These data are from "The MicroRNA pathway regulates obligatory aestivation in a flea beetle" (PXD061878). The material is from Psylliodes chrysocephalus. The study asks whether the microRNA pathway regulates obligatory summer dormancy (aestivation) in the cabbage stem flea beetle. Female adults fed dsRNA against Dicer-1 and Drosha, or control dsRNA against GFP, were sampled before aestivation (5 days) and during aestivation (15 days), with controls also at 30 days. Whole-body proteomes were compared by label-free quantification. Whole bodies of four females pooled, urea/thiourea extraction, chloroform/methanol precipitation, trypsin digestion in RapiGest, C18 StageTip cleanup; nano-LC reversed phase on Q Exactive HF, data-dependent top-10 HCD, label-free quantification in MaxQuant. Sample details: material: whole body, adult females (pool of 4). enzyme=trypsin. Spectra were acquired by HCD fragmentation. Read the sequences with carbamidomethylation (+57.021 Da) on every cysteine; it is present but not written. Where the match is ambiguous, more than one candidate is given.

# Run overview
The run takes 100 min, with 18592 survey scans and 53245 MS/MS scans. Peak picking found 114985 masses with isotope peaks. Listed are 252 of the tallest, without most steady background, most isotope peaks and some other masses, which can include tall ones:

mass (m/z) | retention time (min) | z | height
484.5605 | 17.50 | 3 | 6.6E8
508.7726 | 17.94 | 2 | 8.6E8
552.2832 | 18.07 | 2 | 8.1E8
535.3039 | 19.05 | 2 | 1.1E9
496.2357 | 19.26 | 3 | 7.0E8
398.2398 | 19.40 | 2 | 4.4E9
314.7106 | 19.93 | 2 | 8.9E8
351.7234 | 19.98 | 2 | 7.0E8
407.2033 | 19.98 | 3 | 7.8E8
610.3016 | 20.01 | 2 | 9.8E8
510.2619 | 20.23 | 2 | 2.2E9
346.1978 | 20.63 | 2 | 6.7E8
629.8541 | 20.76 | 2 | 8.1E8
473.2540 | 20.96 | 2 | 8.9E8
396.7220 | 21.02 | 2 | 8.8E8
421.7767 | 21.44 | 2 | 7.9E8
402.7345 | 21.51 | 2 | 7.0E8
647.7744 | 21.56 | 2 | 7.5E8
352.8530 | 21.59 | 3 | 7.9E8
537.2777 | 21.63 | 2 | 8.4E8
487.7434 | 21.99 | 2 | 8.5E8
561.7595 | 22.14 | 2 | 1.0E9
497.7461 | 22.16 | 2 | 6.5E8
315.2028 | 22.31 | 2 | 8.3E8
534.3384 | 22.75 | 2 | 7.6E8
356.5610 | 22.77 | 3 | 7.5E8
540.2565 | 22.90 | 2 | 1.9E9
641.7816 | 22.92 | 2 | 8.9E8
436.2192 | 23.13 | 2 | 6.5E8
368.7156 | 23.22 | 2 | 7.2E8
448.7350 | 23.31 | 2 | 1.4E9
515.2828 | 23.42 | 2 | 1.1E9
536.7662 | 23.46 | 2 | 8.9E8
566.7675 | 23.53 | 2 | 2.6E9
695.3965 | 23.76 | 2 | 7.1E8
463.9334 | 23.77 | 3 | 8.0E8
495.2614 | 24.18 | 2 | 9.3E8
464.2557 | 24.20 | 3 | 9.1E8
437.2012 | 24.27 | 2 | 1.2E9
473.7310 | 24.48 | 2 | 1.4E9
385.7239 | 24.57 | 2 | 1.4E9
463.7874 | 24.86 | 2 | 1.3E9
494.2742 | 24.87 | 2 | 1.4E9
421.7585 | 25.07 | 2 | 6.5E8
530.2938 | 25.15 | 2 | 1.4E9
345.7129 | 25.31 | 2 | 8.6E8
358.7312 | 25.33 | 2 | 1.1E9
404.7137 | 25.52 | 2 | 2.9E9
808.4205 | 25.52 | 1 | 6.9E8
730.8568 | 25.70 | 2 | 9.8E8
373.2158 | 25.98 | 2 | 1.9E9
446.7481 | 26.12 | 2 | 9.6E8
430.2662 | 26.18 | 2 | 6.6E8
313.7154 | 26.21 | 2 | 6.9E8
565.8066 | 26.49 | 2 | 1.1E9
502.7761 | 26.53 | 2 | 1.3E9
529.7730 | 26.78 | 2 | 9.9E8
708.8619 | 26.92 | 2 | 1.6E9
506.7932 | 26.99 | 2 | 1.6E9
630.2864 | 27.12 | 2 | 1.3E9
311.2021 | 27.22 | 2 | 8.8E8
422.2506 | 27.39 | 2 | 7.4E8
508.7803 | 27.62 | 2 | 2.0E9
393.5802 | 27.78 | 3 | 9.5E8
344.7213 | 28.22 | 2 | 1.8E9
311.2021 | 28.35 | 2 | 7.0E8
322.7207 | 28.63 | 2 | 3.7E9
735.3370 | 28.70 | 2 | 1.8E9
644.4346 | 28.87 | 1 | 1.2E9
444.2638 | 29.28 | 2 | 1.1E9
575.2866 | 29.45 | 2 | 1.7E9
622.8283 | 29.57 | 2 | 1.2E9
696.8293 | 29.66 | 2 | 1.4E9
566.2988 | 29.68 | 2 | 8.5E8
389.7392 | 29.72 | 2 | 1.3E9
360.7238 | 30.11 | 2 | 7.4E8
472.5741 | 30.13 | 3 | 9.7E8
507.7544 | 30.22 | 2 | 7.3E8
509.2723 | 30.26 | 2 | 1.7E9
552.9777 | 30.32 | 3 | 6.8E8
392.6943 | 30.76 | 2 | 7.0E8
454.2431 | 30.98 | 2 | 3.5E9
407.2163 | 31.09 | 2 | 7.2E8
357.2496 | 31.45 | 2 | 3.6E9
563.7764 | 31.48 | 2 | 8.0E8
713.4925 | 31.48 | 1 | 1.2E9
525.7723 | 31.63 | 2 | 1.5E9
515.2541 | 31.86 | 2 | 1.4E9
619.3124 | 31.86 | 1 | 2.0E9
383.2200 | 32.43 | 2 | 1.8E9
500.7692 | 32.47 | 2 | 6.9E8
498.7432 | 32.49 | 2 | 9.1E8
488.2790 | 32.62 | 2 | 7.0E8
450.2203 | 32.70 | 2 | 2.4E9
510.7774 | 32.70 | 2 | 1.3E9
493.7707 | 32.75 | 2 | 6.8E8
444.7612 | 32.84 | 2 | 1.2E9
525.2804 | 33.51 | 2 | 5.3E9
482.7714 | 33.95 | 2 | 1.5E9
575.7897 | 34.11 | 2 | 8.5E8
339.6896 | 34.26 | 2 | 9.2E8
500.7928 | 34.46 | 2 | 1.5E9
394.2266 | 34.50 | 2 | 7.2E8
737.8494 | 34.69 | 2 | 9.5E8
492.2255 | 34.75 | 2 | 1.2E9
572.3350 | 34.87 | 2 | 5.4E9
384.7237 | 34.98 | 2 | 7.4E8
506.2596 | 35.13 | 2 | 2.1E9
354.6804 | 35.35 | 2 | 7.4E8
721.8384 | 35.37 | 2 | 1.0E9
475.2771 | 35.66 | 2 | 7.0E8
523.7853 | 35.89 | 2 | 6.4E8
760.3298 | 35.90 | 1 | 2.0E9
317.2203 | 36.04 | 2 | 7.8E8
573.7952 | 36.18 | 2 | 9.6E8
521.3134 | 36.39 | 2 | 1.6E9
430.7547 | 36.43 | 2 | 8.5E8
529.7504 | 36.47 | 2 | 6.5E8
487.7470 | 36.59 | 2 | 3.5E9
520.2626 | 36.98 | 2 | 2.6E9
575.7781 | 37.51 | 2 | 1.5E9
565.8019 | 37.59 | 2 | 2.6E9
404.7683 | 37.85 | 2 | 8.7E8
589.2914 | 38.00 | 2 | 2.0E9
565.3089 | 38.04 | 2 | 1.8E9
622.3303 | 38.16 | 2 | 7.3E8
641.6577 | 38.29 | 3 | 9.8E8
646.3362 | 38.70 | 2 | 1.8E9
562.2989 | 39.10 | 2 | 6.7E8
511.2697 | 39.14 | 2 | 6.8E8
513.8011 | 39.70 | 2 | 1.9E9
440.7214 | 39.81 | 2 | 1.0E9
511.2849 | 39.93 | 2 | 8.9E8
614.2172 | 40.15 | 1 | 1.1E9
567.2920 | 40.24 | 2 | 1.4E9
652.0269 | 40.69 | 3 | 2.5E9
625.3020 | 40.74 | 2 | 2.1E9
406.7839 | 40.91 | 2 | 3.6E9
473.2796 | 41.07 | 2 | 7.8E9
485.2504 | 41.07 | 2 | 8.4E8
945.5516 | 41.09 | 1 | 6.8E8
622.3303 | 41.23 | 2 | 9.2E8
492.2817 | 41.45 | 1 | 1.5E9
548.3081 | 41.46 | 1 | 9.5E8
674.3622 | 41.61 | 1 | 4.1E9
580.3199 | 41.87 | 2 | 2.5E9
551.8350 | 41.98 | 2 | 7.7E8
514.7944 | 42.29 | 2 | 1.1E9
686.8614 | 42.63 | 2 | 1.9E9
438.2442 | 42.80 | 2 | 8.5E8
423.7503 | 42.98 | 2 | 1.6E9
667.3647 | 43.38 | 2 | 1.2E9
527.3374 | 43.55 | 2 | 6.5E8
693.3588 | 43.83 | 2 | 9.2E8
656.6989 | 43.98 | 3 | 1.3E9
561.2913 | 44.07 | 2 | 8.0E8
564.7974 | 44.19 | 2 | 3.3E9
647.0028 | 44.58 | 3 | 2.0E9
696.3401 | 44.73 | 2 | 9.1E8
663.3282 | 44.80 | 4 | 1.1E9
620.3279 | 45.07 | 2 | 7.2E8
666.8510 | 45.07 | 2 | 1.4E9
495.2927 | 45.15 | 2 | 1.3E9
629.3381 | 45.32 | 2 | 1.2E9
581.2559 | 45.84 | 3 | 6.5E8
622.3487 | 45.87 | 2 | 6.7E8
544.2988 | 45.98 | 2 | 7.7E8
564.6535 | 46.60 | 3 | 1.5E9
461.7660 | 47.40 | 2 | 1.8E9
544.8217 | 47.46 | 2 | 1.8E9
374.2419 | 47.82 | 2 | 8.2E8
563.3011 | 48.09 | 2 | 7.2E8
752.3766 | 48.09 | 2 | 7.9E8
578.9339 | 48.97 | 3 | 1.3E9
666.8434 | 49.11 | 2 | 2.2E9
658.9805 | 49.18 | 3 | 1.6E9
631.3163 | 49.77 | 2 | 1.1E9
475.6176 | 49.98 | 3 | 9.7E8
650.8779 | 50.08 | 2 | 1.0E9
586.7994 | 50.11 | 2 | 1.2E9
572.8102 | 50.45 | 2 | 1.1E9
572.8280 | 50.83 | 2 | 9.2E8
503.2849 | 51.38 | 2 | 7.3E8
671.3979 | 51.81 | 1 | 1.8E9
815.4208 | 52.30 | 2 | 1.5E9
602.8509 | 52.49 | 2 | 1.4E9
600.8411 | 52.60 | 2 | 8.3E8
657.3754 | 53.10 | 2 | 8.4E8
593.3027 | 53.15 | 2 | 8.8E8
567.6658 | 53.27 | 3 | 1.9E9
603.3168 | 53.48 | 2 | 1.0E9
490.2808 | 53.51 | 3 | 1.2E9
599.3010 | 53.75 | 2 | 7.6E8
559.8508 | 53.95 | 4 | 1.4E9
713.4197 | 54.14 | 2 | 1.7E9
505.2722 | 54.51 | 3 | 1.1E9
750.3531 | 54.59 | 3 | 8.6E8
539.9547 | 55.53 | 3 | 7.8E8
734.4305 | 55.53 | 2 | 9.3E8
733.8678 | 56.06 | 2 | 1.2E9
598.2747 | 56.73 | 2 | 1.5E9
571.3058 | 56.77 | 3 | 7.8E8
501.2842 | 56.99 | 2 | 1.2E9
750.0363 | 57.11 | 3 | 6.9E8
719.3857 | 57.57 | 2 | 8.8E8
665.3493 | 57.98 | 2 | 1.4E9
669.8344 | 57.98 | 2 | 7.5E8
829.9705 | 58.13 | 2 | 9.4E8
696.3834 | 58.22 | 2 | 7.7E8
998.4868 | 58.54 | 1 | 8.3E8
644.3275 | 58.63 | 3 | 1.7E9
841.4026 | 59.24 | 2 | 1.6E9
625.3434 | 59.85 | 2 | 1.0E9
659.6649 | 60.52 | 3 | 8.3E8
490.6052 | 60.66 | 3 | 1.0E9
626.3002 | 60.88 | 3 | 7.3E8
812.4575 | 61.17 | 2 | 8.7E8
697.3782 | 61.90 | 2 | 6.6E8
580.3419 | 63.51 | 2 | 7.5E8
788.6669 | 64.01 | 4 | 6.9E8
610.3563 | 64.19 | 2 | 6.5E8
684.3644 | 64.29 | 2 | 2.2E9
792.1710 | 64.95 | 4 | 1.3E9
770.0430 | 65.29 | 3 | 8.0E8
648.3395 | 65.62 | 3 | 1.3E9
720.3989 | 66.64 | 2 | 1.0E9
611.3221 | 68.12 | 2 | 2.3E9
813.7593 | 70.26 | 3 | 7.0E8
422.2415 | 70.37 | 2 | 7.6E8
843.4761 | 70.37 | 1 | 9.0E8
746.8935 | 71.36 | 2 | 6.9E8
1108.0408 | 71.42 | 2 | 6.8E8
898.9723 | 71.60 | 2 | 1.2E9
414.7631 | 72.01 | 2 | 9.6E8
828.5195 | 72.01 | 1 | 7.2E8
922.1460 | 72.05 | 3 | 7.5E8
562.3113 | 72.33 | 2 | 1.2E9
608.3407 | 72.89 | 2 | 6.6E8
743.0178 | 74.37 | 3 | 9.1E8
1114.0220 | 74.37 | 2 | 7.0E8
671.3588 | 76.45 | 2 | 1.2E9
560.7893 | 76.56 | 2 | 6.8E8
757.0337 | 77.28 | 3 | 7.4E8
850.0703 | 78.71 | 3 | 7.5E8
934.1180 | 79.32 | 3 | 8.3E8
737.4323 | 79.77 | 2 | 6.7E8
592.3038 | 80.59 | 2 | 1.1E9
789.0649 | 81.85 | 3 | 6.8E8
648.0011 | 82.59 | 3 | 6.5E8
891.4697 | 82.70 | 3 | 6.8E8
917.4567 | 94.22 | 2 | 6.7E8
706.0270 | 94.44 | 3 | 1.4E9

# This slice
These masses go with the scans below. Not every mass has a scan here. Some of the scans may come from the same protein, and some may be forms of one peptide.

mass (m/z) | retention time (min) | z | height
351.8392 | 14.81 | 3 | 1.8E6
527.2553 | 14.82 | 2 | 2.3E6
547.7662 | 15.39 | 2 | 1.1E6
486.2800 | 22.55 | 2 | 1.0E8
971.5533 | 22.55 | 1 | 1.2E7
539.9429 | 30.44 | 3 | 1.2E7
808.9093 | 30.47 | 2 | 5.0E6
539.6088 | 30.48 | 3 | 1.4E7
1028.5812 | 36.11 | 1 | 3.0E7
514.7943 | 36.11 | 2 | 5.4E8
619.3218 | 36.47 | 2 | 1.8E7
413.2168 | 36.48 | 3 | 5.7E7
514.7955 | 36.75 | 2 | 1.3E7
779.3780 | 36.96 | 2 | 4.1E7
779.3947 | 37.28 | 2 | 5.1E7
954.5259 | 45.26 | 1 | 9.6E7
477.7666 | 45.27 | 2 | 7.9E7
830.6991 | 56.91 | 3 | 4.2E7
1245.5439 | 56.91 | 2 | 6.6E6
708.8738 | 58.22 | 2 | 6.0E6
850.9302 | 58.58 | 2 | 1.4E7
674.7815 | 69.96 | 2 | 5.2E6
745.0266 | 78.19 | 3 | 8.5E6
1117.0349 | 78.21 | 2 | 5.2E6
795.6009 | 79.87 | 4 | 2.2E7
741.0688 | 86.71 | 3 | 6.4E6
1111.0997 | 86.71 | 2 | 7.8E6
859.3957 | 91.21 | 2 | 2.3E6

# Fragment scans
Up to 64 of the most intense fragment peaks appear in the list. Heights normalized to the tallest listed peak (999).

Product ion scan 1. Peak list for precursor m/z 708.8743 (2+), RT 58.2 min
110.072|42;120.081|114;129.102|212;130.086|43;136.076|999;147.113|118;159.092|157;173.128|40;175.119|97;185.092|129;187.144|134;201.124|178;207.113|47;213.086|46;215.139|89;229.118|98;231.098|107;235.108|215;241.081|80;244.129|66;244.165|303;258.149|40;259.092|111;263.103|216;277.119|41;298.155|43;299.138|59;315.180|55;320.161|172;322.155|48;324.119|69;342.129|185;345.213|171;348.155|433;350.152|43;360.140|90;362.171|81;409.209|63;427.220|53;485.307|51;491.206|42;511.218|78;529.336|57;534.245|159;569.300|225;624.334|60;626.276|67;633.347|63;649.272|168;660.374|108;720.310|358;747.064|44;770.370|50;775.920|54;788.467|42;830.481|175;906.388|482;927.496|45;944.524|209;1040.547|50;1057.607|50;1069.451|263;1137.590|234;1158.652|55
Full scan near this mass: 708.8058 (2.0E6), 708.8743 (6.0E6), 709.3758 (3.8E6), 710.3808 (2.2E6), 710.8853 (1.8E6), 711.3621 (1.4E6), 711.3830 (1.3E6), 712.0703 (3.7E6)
Rank 1: EETLNGLMALTPK
Posterior probability: 99%
Protein: Fumarylacetoacetase (PSYICH_LOCUS9502, A0A9P0GG31)
Peak annotations:
ion	m/z
y1+	147.113
y2+	244.165
y3+	345.213
y5+	529.336
y6+	660.374
y8+	830.481
y9+	944.524
y10+	1057.607
y11+	1158.652
b2+	259.092
b3+	360.140
y1-H2O+	129.102
y1-NH3+	130.086
y9-NH3+	927.496
b2-H2O+	241.081
b3-H2O+	342.129
b6-H2O+	626.276
a2+	231.098

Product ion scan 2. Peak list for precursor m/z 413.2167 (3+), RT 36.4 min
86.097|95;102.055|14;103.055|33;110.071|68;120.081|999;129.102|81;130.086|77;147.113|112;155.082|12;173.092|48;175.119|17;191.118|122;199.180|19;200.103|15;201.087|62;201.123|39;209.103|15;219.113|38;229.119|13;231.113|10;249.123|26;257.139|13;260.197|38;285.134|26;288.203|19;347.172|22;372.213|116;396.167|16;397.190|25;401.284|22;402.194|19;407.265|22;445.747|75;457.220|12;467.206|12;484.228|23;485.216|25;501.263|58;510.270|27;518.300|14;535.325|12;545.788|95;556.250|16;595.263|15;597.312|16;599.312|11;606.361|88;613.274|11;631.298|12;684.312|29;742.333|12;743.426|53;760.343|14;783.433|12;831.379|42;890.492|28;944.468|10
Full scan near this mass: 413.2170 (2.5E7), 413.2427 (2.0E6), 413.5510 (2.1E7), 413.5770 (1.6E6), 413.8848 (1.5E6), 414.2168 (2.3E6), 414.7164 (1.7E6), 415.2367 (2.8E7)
Rank 1: FAEFHAQFLK
Posterior probability: 99%
Protein: alanine transaminase (PSYICH_LOCUS15622, A0A9P0GGT7)
Peak annotations:
ion	m/z
y1+	147.113
y2+	260.197
y3+	407.265
y4+	535.325
y5+	606.361
y6+	743.426
y6++	372.213
y7+	890.492
y7++	445.747
y8++	510.270
y9++	545.788
b2+	219.113
b7+	831.379
y1-H2O+	129.102
y1-NH3+	130.086
y4-NH3+	518.300
y8-H2O++	501.263
a2+	191.118
int. AE-CO	173.092
int. AQ	200.103
int. AE	201.087
int. HA	209.103
int. FH-CO	257.139
int. FH	285.134
int. AQF	347.172
int. FHAQ	484.228
int. AEFH	485.216
imm(L/I)	86.097
imm(E)	102.055
imm(H)	110.071
imm(F)	120.081

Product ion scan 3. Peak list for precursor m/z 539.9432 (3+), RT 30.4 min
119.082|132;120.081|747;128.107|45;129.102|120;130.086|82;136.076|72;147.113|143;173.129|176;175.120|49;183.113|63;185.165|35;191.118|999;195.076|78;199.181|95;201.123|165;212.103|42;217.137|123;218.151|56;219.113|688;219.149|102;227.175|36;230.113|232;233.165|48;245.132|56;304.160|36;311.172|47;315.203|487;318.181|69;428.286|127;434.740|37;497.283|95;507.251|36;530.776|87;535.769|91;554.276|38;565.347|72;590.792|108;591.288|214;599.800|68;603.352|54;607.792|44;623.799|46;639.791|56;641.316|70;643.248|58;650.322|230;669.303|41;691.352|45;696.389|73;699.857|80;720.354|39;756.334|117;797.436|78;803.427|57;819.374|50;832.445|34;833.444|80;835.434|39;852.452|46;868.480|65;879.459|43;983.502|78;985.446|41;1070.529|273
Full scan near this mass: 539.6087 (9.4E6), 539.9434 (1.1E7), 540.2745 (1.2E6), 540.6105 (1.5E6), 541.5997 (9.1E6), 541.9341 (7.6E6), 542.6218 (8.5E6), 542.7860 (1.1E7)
Rank 1: AFVTQSDATMHLPAK picked at isotope +1
Posterior probability: 99%
Protein: Fumarylacetoacetase (PSYICH_LOCUS9502, A0A9P0GG31)
Peak annotations:
ion	m/z
y1+	147.113
y2+	218.151
y3+	315.203
y4+	428.286
y5+	565.347
y6+	696.389
y7+	797.436
y8+	868.480
y8++	434.740
y9+	983.502
y10+	1070.529
y10++	535.769
y11++	599.800
y12++	650.322
y13++	699.857
b2+	219.113
b3+	318.181
y1-H2O+	129.102
y1-NH3+	130.086
y2-NH3+	201.123
y11-H2O++	590.792
y11-NH3++	591.288
y12-H2O++	641.316
y13-NH3++	691.352
a2+	191.118
int. TQ-H2O	212.103
int. TQ	230.113
imm(F)	120.081

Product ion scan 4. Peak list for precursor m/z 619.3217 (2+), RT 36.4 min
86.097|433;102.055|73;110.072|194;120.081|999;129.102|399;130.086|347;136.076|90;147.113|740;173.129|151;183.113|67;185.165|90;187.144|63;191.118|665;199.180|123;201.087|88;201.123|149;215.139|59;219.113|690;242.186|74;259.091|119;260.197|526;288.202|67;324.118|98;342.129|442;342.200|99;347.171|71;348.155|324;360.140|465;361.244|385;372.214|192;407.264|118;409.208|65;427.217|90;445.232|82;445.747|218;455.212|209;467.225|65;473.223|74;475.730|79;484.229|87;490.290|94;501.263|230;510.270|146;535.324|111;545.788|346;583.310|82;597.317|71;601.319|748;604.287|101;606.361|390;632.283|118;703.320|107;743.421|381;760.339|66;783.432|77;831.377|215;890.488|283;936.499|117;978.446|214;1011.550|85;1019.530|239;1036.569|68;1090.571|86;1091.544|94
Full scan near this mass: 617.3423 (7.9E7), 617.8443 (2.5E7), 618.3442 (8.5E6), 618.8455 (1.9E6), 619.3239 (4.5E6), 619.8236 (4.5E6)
Same neutral mass as scan 2, in a different charge state and at about the same time. Recurring here: that scan's y4+, y5+, y6+, y6++, y7+, y7++, y8++ and y9++.
Rank 1: FAEFHAQFLK
Posterior probability: 99%
Protein: alanine transaminase (PSYICH_LOCUS15622, A0A9P0GGT7)
Peak annotations:
ion	m/z
y1+	147.113
y2+	260.197
y3+	407.264
y4+	535.324
y5+	606.361
y6+	743.421
y6++	372.214
y7+	890.488
y7++	445.747
y8+	1019.530
y8++	510.270
y9+	1090.571
y9++	545.788
b2+	219.113
b3+	348.155
b5+	632.283
b6+	703.320
b7+	831.377
b8+	978.446
y1-H2O+	129.102
y1-NH3+	130.086
y2-H2O+	242.186
y8-H2O++	501.263
a2+	191.118
a5+	604.287
int. AE	201.087
int. AQF	347.171
int. FHAQ	484.229
imm(L/I)	86.097
imm(E)	102.055
imm(H)	110.072
imm(F)	120.081

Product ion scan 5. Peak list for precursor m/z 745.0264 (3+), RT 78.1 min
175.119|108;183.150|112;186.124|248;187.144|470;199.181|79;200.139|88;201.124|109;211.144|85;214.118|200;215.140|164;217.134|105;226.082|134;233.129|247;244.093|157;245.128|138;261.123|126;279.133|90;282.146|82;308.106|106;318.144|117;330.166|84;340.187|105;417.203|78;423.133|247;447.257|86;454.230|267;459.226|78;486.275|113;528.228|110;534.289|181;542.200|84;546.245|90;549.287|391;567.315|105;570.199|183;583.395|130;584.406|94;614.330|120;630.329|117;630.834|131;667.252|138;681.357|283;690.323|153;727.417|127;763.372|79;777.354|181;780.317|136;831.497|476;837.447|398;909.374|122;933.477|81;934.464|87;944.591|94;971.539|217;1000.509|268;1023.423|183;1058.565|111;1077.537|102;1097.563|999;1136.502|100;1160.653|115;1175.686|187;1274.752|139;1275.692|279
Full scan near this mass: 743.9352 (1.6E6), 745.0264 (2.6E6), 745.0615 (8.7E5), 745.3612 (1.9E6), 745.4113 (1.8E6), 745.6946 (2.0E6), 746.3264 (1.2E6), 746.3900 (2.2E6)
Rank 1: FCDFPIENLPYGVFSTAQK
Posterior probability: 98%
Protein: Fumarylacetoacetase (PSYICH_LOCUS9502, A0A9P0GG31)
Peak annotations:
ion	m/z
y4+	447.257
y5+	534.289
y6+	681.357
y8+	837.447
y9+	1000.509
y10+	1097.563
y10++	549.287
b2+	308.106
b3+	423.133
b4+	570.199
b5+	667.252
b7+	909.374
b8+	1023.423
b9+	1136.502
int. PYG	318.144
int. PIE	340.187
int. PIEN	454.230
int. PIENL	567.315

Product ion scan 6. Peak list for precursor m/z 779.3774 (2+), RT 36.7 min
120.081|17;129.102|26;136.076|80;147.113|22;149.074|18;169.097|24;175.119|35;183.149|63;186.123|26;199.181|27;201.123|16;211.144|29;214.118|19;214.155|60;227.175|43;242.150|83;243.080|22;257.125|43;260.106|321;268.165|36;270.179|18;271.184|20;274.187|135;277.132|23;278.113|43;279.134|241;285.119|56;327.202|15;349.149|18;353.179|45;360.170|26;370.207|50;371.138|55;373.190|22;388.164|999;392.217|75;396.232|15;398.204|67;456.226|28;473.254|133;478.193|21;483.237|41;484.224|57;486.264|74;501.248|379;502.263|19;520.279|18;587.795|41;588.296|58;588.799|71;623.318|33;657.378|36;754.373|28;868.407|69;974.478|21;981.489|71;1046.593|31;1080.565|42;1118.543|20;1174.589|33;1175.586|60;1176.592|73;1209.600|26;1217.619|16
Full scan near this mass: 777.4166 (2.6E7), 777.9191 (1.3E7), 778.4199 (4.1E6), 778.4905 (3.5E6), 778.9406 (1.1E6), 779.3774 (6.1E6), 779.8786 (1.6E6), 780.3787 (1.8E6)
Rank 1: GGYAEVLNMHPDVR
Posterior probability: 99%
Protein: alanine transaminase (PSYICH_LOCUS15622, A0A9P0GGT7)
Peak annotations:
ion	m/z
y1+	175.119
y2+	274.187
y4+	486.264
y5+	623.318
y6+	754.373
y7+	868.407
y8+	981.489
y9+	1080.565
y10+	1209.600
b3+	278.113
b4+	349.149
b5+	478.193
b3-H2O+	260.106
int. VLN	327.202
imm(Y)	136.076

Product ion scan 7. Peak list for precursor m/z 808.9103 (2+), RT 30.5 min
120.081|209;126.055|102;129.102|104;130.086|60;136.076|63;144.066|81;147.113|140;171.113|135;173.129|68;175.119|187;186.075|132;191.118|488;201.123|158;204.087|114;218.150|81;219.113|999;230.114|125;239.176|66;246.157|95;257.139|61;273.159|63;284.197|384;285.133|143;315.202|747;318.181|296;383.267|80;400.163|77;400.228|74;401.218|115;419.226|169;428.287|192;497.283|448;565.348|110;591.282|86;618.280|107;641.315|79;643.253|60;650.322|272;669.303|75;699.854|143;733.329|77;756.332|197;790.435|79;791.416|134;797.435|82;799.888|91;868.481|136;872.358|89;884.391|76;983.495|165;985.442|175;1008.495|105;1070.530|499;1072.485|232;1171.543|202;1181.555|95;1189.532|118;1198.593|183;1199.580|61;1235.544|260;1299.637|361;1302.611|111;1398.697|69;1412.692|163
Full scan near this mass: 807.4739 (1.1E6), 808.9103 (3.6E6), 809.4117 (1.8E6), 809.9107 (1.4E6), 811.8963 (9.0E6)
Rank 1: AFVTQSDATMHLPAK
Posterior probability: 99%
Protein: Fumarylacetoacetase (PSYICH_LOCUS9502, A0A9P0GG31)
Peak annotations:
ion	m/z
y1+	147.113
y2+	218.150
y3+	315.202
y4+	428.287
y5+	565.348
y7+	797.435
y9+	983.495
y10+	1070.530
y11+	1198.593
y12+	1299.637
y12++	650.322
y13+	1398.697
y13++	699.854
b2+	219.113
b3+	318.181
b4+	419.226
b11+	1189.532
b12+	1302.611
y1-H2O+	129.102
y1-NH3+	130.086
y2-NH3+	201.123
y11-NH3+	1181.555
y11-NH3++	591.282
y12-H2O++	641.315
b4-H2O+	401.218
a2+	191.118
int. TQ	230.114
imm(F)	120.081
Probable co-eluting peptide: VALVYGQM[+15.9949]NEPPGAR, 2+, precursor 809.41. Ions: b2+ 171.113, y1+ 175.119, y2+ 246.157, b3+ 284.197, b4+ 383.267, y4+ 400.228, y5+ 497.283, y10+ 1072.485, y11+ 1235.544

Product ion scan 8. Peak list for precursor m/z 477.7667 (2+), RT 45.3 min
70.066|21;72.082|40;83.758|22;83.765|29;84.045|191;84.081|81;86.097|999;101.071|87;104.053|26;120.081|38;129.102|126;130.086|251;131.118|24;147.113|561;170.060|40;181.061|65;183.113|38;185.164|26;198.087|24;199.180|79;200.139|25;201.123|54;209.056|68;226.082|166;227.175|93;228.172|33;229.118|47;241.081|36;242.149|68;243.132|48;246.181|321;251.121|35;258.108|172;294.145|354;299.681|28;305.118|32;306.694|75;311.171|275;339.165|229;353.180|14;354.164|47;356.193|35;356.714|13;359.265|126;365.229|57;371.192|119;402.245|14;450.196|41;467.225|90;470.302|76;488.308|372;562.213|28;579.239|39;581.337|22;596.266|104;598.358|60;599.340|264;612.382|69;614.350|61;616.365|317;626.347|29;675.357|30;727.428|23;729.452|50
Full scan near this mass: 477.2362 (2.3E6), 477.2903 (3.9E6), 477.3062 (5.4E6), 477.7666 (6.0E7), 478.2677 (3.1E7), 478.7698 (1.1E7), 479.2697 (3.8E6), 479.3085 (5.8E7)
Rank 1: [-17.0265]-QNIQEIVK
Posterior probability: 99%
Protein: alanine transaminase (PSYICH_LOCUS15622, A0A9P0GGT7)
Peak annotations:
ion	m/z
y1+	147.113
y2+	246.181
y3+	359.265
y4+	488.308
y5+	616.365
y6+	729.452
y6++	365.229
b2+	226.082
b3+	339.165
b4+	467.225
b5+	596.266
y1-H2O+	129.102
y1-NH3+	130.086
y2-H2O+	228.172
y4-H2O+	470.302
y5-H2O+	598.358
y5-NH3+	599.340
y5-H2O++	299.681
y6-NH3++	356.714
b2-NH3+	209.056
b4-NH3+	450.196
b5-NH3+	579.239
a1+	84.045
a2+	198.087
a3+	311.171
int. IQ	242.149
int. EI	243.132
int. QE	258.108
int. IQE-H2O	353.180
int. NIQ	356.193
int. IQE	371.192
imm(V)	72.082
imm(K-NH3)	84.081
imm(L/I)	86.097
imm(Q)	101.071

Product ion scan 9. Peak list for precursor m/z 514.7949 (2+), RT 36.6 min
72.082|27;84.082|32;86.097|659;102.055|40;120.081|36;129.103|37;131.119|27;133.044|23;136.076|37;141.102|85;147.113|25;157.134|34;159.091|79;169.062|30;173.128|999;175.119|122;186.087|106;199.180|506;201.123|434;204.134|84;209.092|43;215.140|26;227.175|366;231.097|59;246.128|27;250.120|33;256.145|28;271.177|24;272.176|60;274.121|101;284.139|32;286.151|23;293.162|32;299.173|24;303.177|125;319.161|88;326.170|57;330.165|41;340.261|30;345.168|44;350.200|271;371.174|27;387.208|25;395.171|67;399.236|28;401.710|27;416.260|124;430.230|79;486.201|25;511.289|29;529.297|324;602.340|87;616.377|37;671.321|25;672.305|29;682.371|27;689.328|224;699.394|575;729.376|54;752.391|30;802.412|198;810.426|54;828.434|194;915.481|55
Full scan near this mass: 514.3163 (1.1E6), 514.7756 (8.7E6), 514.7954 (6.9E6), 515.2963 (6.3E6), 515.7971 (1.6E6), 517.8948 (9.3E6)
Rank 1: ILICPIDGK
Posterior probability: 99%
Protein: alanine transaminase (PSYICH_LOCUS15622, A0A9P0GGT7)
Peak annotations:
ion	m/z
y1+	147.113
y2+	204.134
y3+	319.161
y5+	529.297
y6+	689.328
y6++	345.168
y7+	802.412
y7++	401.710
b2+	227.175
b3+	340.261
y1-H2O+	129.103
y5-H2O+	511.289
y5-H2O++	256.145
y6-H2O+	671.321
y6-NH3+	672.305
a2+	199.180
int. PID	326.170
int. ICP	371.174
int. LIC	387.208
int. CPID	486.201
imm(K-NH3)	84.082
imm(L/I)	86.097
imm(C(cam))	133.044
Probable co-eluting peptide: SIEPWLQR, 2+, precursor 514.78. Ions: y1+ 175.119, b2+ 201.123, y2+ 303.177, b3+ 330.165, y3+ 416.260, y4+ 602.340, y5+ 699.394, y6+ 828.434

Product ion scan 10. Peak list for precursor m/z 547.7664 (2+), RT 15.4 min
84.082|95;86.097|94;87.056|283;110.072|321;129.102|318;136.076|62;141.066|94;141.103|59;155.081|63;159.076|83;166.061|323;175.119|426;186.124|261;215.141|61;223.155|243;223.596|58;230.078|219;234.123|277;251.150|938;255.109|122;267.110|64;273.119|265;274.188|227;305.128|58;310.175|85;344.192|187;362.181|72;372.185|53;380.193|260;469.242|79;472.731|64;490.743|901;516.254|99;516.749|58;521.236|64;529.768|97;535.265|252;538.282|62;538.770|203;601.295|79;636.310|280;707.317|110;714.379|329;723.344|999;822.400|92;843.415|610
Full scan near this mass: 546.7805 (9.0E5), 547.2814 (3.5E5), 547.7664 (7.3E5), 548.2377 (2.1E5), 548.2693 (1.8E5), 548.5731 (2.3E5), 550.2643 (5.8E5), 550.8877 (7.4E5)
Rank 1: GTNVSTTVCR
Posterior probability: 99%
Protein: Fumarylacetoacetase (PSYICH_LOCUS9502, A0A9P0GG31)
Peak annotations:
ion	m/z
y1+	175.119
y4+	535.265
y5+	636.310
y6+	723.344
b2+	159.076
b3+	273.119
b4+	372.185
b2-H2O+	141.066
b3-H2O+	255.109
a4+	344.192
imm(N)	87.056

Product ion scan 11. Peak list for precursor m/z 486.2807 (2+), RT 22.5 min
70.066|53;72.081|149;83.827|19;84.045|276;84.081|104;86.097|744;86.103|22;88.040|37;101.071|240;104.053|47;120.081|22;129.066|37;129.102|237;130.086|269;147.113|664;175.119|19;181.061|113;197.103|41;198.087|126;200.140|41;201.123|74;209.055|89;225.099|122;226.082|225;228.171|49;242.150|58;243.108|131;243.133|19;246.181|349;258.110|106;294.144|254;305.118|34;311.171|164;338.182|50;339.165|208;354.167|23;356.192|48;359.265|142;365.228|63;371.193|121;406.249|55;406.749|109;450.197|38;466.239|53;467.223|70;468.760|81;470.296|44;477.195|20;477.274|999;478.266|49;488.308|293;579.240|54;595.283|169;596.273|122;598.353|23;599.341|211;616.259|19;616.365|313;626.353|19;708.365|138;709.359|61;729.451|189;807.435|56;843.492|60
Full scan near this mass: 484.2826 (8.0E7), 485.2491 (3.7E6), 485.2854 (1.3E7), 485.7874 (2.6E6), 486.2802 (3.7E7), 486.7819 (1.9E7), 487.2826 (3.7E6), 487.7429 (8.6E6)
Relative to scan 8, this peptide measures about 17.03 Da heavier. Shared peaks include that scan's y1+, y2+, y3+, y4+, y5+, y6+ and y6++. Moved by the same mass: that scan's b2+ to 243.108, b3+ to 356.192.
Rank 1: QNIQEIVK
Posterior probability: 99%
Protein: alanine transaminase (PSYICH_LOCUS15622, A0A9P0GGT7)
Peak annotations:
ion	m/z
y1+	147.113
y2+	246.181
y3+	359.265
y4+	488.308
y5+	616.365
y6+	729.451
y6++	365.228
y7+	843.492
b2+	243.108
b3+	356.192
y1-H2O+	129.102
y1-NH3+	130.086
y2-H2O+	228.171
y4-H2O+	470.296
y5-H2O+	598.353
y5-NH3+	599.341
b2-H2O+	225.099
b2-NH3+	226.082
b3-H2O+	338.182
b3-NH3+	339.165
b4-H2O+	466.239
b4-NH3+	467.223
b5-H2O+	595.283
b5-NH3+	596.273
b6-H2O+	708.365
b7-H2O+	807.435
a1+	101.071
parent-H2O++	477.274
int. IQ	242.150
int. EI	243.133
int. QE	258.110
int. IQE	371.193
imm(V)	72.081
imm(E-H2O)	84.045
imm(K-NH3)	84.081
imm(L/I)	86.097

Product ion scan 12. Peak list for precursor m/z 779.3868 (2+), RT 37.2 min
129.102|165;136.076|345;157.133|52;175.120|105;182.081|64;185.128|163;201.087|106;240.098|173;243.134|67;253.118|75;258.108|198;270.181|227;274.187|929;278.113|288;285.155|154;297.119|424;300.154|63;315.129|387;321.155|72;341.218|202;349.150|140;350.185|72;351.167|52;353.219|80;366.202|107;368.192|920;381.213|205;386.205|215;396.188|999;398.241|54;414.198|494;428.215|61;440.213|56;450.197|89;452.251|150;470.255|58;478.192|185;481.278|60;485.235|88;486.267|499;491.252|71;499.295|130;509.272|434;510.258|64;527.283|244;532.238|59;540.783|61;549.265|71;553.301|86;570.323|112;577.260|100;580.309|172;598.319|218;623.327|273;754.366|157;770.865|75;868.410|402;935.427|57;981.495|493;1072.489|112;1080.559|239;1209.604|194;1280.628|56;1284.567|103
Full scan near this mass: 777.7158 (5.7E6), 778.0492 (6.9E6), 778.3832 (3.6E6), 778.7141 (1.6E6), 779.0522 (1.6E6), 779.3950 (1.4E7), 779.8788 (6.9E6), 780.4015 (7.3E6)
Same precursor as scan 6 and at about the same time. Recurring here: that scan's y2+, y4+, y5+, y6+, y7+, y8+, y9+ and y10+.
Rank 1: GGYAEVLNMHPDVR
Posterior probability: 90%
Protein: alanine transaminase (PSYICH_LOCUS15622, A0A9P0GGT7)
Peak annotations:
ion	m/z
y1+	175.120
y2+	274.187
y4+	486.267
y5+	623.327
y6+	754.366
y7+	868.410
y8+	981.495
y8++	491.252
y9+	1080.559
y9++	540.783
y10+	1209.604
y11+	1280.628
b3+	278.113
b4+	349.150
b5+	478.192
b6+	577.260
b9+	935.427
b10+	1072.489
b12+	1284.567
a4+	321.155
a5+	450.197
a6+	549.265
parent-NH3++	770.865
int. AEV	300.154
imm(Y)	136.076

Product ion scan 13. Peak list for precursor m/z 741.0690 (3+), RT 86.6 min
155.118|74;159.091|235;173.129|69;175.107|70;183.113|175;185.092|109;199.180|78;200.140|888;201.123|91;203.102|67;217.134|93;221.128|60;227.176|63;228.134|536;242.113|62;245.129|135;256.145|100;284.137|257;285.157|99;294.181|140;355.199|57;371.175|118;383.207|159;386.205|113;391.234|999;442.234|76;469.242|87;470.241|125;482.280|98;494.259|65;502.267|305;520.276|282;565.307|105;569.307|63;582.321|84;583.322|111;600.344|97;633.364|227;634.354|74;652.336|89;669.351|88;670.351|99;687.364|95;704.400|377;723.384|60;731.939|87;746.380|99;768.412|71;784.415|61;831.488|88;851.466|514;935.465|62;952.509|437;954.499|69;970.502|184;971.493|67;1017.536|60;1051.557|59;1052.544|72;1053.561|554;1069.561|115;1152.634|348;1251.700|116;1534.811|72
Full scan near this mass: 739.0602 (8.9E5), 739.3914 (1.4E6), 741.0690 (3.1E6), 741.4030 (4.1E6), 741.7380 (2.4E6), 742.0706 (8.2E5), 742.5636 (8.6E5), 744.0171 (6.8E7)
Rank 1: NLGTTISPWVVTTFALEPFK
Posterior probability: 99%
Protein: Fumarylacetoacetase (PSYICH_LOCUS9502, A0A9P0GG31)
Peak annotations:
ion	m/z
y2+	294.181
y3+	391.234
y4+	520.276
y5+	633.364
y6+	704.400
y7+	851.466
y8+	952.509
y9+	1053.561
y10+	1152.634
y11+	1251.700
y13+	1534.811
b2+	228.134
b3+	285.157
b4+	386.205
b6+	600.344
b7+	687.364
b8+	784.415
b9+	970.502
b10+	1069.561
y4-H2O+	502.267
b5-H2O+	469.242
b6-H2O+	582.321
b7-H2O+	669.351
b7-NH3+	670.351
b10-H2O+	1051.557
b10-NH3+	1052.544
a2+	200.140
int. IS-CO	173.129
int. TT-CO	175.107
int. IS-H2O	183.113
int. SP	185.092
int. IS	201.123
int. TT	203.102
int. PF-CO	217.134
int. PF	245.129
int. PW-CO	256.145
int. PW	284.137
int. PWV	383.207
int. SPWV	470.241
int. PWVV	482.280
int. PWVVT	583.322
imm(W)	159.091

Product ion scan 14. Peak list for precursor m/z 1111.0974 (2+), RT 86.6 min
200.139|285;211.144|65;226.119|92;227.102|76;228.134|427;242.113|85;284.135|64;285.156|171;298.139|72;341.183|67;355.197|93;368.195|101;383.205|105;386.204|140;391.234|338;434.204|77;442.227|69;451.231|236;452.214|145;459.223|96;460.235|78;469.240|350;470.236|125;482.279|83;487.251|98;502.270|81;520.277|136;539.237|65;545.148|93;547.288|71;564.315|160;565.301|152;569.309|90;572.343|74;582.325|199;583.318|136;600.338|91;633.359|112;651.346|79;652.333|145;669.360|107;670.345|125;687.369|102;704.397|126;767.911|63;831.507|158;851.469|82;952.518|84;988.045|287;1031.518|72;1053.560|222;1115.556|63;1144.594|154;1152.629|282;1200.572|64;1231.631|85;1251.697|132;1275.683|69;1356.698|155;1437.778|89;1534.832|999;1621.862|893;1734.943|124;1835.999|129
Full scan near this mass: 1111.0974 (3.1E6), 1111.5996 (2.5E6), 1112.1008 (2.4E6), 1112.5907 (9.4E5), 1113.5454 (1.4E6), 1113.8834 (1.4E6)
Same neutral mass as scan 13, at another charge and at about the same time. Recurring here: that scan's y5+, y6+, y7+, y8+, y9+, y10+, y11+ and y13+.
Rank 1: NLGTTISPWVVTTFALEPFK
Posterior probability: 99%
Protein: Fumarylacetoacetase (PSYICH_LOCUS9502, A0A9P0GG31)
Peak annotations:
ion	m/z
y3+	391.234
y4+	520.277
y5+	633.359
y6+	704.397
y7+	851.469
y8+	952.518
y9+	1053.560
y10+	1152.629
y11+	1251.697
y12+	1437.778
y13+	1534.832
y13++	767.911
y14+	1621.862
y15+	1734.943
y16+	1835.999
b2+	228.134
b3+	285.156
b4+	386.204
b5+	487.251
b6+	600.338
b7+	687.369
y4-H2O+	502.270
b4-H2O+	368.195
b5-H2O+	469.240
b6-H2O+	582.325
b7-H2O+	669.360
b7-NH3+	670.345
a2+	200.139
a6+	572.343
int. EP	227.102
int. PWV	383.205
int. SPWV	470.236
int. PWVV	482.279

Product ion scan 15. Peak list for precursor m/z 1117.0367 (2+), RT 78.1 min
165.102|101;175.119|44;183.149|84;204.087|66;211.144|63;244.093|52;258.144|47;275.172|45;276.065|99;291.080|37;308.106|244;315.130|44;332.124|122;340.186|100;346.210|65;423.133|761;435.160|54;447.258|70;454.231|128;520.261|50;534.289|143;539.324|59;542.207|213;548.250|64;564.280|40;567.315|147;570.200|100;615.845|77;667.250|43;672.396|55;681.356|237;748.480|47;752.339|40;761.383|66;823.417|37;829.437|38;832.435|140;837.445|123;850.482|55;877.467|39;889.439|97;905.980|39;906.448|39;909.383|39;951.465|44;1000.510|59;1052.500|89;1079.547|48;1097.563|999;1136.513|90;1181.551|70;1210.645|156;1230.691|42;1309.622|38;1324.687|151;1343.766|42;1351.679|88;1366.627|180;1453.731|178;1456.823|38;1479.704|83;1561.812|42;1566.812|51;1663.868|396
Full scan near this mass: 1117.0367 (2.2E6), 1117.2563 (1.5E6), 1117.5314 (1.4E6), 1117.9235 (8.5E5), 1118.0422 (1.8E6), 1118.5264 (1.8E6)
The same neutral mass as scan 5, in a different charge state and at about the same time. Shared peaks include scan 5's b7+, b9+, y4+, y5+, y6+, y8+, y9+ and y10+.
Rank 1: FCDFPIENLPYGVFSTAQK
Posterior probability: 99%
Protein: Fumarylacetoacetase (PSYICH_LOCUS9502, A0A9P0GG31)
Peak annotations:
ion	m/z
y2+	275.172
y3+	346.210
y4+	447.258
y5+	534.289
y6+	681.356
y8+	837.445
y9+	1000.510
y10+	1097.563
y11+	1210.645
y12+	1324.687
y13+	1453.731
y14+	1566.812
y15+	1663.868
y15++	832.435
y16++	905.980
b2+	308.106
b3+	423.133
b4+	570.200
b5+	667.250
b7+	909.383
b9+	1136.513
y2-NH3+	258.144
y10-H2O+	1079.547
a4+	542.207
int. PI-CO	183.149
int. PI	211.144
int. EN	244.093
int. CD	276.065
int. PIE	340.186
int. PIEN	454.231
int. PYGVF	564.280
int. PIENL	567.315

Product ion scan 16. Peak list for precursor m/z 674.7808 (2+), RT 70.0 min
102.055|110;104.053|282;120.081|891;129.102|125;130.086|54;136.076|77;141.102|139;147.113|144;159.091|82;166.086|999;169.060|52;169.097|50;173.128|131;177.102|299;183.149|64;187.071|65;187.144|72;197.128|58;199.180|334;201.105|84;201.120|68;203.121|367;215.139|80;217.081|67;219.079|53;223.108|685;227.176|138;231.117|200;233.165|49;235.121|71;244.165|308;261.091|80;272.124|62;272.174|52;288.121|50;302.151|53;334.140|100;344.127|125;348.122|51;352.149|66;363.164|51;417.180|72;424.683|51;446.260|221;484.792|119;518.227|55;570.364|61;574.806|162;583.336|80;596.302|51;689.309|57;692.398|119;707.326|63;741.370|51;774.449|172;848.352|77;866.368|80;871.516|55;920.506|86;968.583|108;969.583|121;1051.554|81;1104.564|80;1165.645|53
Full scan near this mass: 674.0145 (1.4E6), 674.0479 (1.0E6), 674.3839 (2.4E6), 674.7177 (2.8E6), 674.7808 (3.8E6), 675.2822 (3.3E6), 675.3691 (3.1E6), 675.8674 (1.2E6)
Rank 1: MVADTFNSMEGF
Posterior probability: 99%
Protein: alanine transaminase (PSYICH_LOCUS15622, A0A9P0GGT7)
Peak annotations:
ion	m/z
y1+	166.086
y2+	223.108
y3+	352.149
b2+	231.117
b3+	302.151
b4+	417.180
b5+	518.227
b8+	866.368
y3-H2O+	334.140
b8-H2O+	848.352
a2+	203.121
int. AD	187.071
int. DT	217.081
int. SM	219.079
int. ME	261.091
int. ADT	288.121
int. SME	348.122
int. TFN	363.164
imm(E)	102.055
imm(M)	104.053
imm(F)	120.081

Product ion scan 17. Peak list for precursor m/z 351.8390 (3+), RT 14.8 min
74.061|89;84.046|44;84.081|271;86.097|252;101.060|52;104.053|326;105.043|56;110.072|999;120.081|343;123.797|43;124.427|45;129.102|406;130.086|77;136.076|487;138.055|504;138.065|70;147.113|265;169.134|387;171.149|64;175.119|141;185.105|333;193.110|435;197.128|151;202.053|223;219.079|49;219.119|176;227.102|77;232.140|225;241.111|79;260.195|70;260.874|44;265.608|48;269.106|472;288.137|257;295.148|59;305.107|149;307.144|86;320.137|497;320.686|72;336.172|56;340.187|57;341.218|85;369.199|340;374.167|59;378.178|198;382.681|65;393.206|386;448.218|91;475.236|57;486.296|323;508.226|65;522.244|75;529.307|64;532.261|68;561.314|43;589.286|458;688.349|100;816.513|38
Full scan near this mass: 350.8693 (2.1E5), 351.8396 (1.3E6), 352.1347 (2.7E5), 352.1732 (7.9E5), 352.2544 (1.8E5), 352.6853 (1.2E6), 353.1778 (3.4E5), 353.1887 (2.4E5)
Rank 1: HMPVGYHGR
Posterior probability: 99%
Protein: Fumarylacetoacetase (PSYICH_LOCUS9502, A0A9P0GG31)
Peak annotations:
ion	m/z
y1+	175.119
y2+	232.140
y3+	369.199
y3++	185.105
y4+	532.261
y5+	589.286
y5++	295.148
y6+	688.349
y7++	393.206
b2+	269.106
b5+	522.244
y6-NH3++	336.172
a2+	241.111
int. PV-CO	169.134
int. PV	197.128
imm(M)	104.053
imm(H)	110.072
imm(Y)	136.076

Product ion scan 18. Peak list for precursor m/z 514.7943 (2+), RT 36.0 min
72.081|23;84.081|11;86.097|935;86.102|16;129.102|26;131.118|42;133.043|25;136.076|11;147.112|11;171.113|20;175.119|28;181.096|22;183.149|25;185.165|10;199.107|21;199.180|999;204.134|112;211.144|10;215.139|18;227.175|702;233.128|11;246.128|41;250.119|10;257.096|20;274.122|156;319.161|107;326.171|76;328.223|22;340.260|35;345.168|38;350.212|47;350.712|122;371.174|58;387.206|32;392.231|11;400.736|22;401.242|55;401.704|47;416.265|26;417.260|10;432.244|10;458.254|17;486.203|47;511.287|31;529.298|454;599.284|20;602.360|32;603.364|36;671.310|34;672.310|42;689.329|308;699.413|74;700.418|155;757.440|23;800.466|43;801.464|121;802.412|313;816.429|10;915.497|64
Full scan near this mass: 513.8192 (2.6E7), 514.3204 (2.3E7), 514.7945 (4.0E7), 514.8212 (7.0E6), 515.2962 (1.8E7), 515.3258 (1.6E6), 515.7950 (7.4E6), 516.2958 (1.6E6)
The same precursor as scan 9. Recurring here: that scan's b3+, y1+, y2+, y3+, y5+, y6+, y6++ and y7+.
Rank 1: ILICPIDGK
Posterior probability: 99%
Protein: alanine transaminase (PSYICH_LOCUS15622, A0A9P0GGT7)
Peak annotations:
ion	m/z
y1+	147.112
y2+	204.134
y3+	319.161
y4+	432.244
y5+	529.298
y6+	689.329
y6++	345.168
y7+	802.412
y8+	915.497
y8++	458.254
b2+	227.175
b3+	340.260
y1-H2O+	129.102
y5-H2O+	511.287
a2+	199.180
int. PI-CO	183.149
int. PI	211.144
int. IC-CO	246.128
int. IC	274.122
int. PID	326.171
int. ICP	371.174
int. LIC	387.206
int. CPID	486.203
imm(K-NH3)	84.081
imm(L/I)	86.097
imm(C(cam))	133.043
Probable co-eluting peptide: LITPSVLQR, 2+, precursor 513.82. Ions: y1+ 175.119, b3+ 328.223, y3+ 416.265, y5+ 602.360, y6+ 699.413, y7+ 800.466

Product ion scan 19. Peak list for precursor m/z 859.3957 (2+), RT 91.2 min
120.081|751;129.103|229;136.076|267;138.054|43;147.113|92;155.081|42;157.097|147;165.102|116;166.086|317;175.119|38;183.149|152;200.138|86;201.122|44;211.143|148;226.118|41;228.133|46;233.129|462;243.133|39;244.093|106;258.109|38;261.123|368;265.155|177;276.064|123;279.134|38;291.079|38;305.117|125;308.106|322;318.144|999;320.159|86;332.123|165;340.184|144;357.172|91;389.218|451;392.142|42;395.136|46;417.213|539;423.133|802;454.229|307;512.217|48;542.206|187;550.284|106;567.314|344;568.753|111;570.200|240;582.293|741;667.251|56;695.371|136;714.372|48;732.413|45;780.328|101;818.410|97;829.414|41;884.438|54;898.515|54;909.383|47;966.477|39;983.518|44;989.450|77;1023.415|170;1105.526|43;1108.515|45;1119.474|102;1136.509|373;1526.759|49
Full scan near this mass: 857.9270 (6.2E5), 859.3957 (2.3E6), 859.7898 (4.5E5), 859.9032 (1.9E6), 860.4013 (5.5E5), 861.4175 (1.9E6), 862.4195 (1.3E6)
Compared with scan 5, this peptide measures about 515.28 Da lighter. Shared peaks include that scan's b2+, b3+, b4+, b5+, b7+, b8+ and b9+. Shifted by that mass: that scan's y10+ to 582.293 (y5+ here).
Rank 1: FCDFPIENLPYGVF
Posterior probability: 99%
Protein: Fumarylacetoacetase (PSYICH_LOCUS9502, A0A9P0GG31)
Peak annotations:
ion	m/z
y1+	166.086
y2+	265.155
y5+	582.293
y6+	695.371
b2+	308.106
b3+	423.133
b4+	570.200
b5+	667.251
b6+	780.328
b7+	909.383
b8+	1023.415
b9+	1136.509
b9-NH3+	1119.474
a3+	395.136
a4+	542.206
a9+	1108.515
int. GV-CO	129.103
int. GV	157.097
int. PI-CO	183.149
int. NL-CO	200.138
int. PI	211.143
int. NL	228.133
int. PY-CO	233.129
int. IE	243.133
int. EN	244.093
int. PY	261.123
int. CD	276.064
int. PYG	318.144
int. YGV	320.159
int. PIE	340.184
int. PYGV	417.213
int. PIEN	454.229
int. PIENL	567.314
imm(F)	120.081
imm(Y)	136.076

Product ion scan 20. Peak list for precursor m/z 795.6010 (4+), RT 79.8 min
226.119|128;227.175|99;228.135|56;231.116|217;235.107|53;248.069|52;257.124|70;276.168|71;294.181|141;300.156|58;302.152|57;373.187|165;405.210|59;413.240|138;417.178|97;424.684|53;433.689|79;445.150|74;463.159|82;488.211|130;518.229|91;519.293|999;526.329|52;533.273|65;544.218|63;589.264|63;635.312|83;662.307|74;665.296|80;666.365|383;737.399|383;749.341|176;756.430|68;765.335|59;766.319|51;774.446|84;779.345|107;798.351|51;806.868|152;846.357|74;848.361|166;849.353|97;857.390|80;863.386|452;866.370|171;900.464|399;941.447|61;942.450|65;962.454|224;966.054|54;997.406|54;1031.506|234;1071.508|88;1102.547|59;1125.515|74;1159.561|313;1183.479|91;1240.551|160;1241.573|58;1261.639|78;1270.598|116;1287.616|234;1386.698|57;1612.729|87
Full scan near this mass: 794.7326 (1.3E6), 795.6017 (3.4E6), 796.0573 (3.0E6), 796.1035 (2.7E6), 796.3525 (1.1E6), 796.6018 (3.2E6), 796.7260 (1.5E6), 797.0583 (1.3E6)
Rank 1: MVADTFNSMEGFSCNTVQGAMYAFPQFK picked at isotope +1
Posterior probability: 98%
Protein: alanine transaminase (PSYICH_LOCUS15622, A0A9P0GGT7)
Peak annotations:
ion	m/z
y2+	294.181
y4+	519.293
y5+	666.365
y6+	737.399
y7+	900.464
y8+	1031.506
y9+	1102.547
y10+	1159.561
y11+	1287.616
y12+	1386.698
b2+	231.116
b3+	302.152
b4+	417.178
b5+	518.229
b6+	665.296
b7+	779.345
b8+	866.370
b9+	997.406
b11+	1183.479
y3-NH3+	405.210
y11-NH3+	1270.598
b8-H2O+	848.361
b8-NH3+	849.353
int. PQ	226.119
int. VQ	228.135
int. FS	235.107
int. SC	248.069
int. QGA	257.124
int. FPQ	373.187
int. SCNT	463.159

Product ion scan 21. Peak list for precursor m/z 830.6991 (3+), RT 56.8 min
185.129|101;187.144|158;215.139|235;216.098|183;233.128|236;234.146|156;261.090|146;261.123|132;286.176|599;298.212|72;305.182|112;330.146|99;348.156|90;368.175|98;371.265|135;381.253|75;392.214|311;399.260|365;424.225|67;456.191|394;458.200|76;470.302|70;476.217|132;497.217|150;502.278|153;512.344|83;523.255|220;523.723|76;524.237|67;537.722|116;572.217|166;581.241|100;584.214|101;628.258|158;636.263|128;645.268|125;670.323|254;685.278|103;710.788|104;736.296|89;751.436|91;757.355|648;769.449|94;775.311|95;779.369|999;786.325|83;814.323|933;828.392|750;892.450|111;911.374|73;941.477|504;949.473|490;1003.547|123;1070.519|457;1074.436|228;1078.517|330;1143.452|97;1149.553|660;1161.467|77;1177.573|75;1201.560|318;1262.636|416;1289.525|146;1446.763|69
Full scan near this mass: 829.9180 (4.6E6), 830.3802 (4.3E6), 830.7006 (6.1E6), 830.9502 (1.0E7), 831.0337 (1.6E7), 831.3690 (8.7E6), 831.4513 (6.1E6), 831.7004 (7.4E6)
Rank 1: VMHEMGEPYSQMELASFMSASK
Posterior probability: 99%
Protein: alanine transaminase (PSYICH_LOCUS15622, A0A9P0GGT7)
Peak annotations:
ion	m/z
y2+	234.146
y3+	305.182
y4+	392.214
y5+	523.255
y6+	670.323
y7+	757.355
y8+	828.392
y9+	941.477
y10+	1070.519
y11+	1201.560
b3+	368.175
b4+	497.217
b5+	628.258
b6+	685.278
b7+	814.323
b8+	911.374
b8++	456.191
b9+	1074.436
b9++	537.722
b10+	1161.467
b10++	581.241
b11+	1289.525
b11++	645.268
b12++	710.788
b13++	775.311
b10-H2O+	1143.452
b11-H2O++	636.263
a7+	786.325
int. LA	185.129
int. SQ	216.098
int. PY-CO	233.128
int. EM	261.090
int. PY	261.123
int. PYS-H2O	330.146
int. PYS	348.156
int. PYSQ	476.217
int. PYSQME	736.296
Probable co-eluting peptide: TIAIIAEGIPENYTR, 2+, precursor 830.95. Ions: b2+ 215.139, b3+ 286.176, b4+ 399.260, b5+ 512.344, b8+ 769.449, y6+ 779.369, y7+ 892.450, y8+ 949.473, y9+ 1078.517, y10+ 1149.553, y11+ 1262.636, y13+ 1446.763

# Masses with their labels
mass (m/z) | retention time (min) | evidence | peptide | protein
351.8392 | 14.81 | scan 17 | HMPVGYHGR | Fumarylacetoacetase (A0A9P0GG31)
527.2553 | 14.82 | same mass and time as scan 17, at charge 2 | HMPVGYHGR | Fumarylacetoacetase (A0A9P0GG31)
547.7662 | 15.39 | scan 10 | GTNVSTTVCR | Fumarylacetoacetase (A0A9P0GG31)
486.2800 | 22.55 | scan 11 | QNIQEIVK | alanine transaminase (A0A9P0GGT7)
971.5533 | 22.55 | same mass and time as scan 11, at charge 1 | QNIQEIVK | alanine transaminase (A0A9P0GGT7)
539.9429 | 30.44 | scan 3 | AFVTQSDATMHLPAK picked at isotope +1 | Fumarylacetoacetase (A0A9P0GG31)
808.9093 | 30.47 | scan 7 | AFVTQSDATMHLPAK | Fumarylacetoacetase (A0A9P0GG31)
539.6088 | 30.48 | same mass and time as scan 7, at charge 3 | AFVTQSDATMHLPAK | Fumarylacetoacetase (A0A9P0GG31)
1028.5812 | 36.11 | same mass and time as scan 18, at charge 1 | ILICPIDGK | alanine transaminase (A0A9P0GGT7)
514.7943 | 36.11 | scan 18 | ILICPIDGK | alanine transaminase (A0A9P0GGT7)
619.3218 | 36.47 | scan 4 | FAEFHAQFLK | alanine transaminase (A0A9P0GGT7)
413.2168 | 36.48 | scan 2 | FAEFHAQFLK | alanine transaminase (A0A9P0GGT7)
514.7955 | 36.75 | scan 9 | ILICPIDGK | alanine transaminase (A0A9P0GGT7)
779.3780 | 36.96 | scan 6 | GGYAEVLNMHPDVR | alanine transaminase (A0A9P0GGT7)
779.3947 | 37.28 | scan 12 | GGYAEVLNMHPDVR | alanine transaminase (A0A9P0GGT7)
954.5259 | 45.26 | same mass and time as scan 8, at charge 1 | [-17.0265]-QNIQEIVK | alanine transaminase (A0A9P0GGT7)
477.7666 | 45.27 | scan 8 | [-17.0265]-QNIQEIVK | alanine transaminase (A0A9P0GGT7)
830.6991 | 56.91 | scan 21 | VMHEMGEPYSQMELASFMSASK | alanine transaminase (A0A9P0GGT7)
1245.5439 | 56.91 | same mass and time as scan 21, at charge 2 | VMHEMGEPYSQMELASFMSASK | alanine transaminase (A0A9P0GGT7)
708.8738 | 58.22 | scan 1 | EETLNGLMALTPK | Fumarylacetoacetase (A0A9P0GG31)
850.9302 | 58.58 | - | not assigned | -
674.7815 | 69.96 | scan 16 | MVADTFNSMEGF | alanine transaminase (A0A9P0GGT7)
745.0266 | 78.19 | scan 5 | FCDFPIENLPYGVFSTAQK | Fumarylacetoacetase (A0A9P0GG31)
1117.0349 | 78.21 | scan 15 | FCDFPIENLPYGVFSTAQK | Fumarylacetoacetase (A0A9P0GG31)
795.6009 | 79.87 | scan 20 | MVADTFNSMEGFSCNTVQGAMYAFPQFK picked at isotope +1 | alanine transaminase (A0A9P0GGT7)
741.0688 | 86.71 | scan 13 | NLGTTISPWVVTTFALEPFK | Fumarylacetoacetase (A0A9P0GG31)
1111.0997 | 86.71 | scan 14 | NLGTTISPWVVTTFALEPFK | Fumarylacetoacetase (A0A9P0GG31)
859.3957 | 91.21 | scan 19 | FCDFPIENLPYGVF | Fumarylacetoacetase (A0A9P0GG31)

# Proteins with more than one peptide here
- Scans 1, 3, 5, 7, 10, 13, 14, 15, 17 and 19: 7 peptides of Fumarylacetoacetase (PSYICH_LOCUS9502, A0A9P0GG31). These scans cover residues 10-28, 65-77, 107-121, 155-163, 231-250 and 284-293 of its 334 residues.
- Scans 2, 4, 6, 8, 9, 11, 12, 16, 18, 20 and 21: 7 peptides of alanine transaminase (PSYICH_LOCUS15622, A0A9P0GGT7). These scans cover residues 200-208, 283-290, 322-343, 353-366, 421-448 and 513-522 of its 525 residues.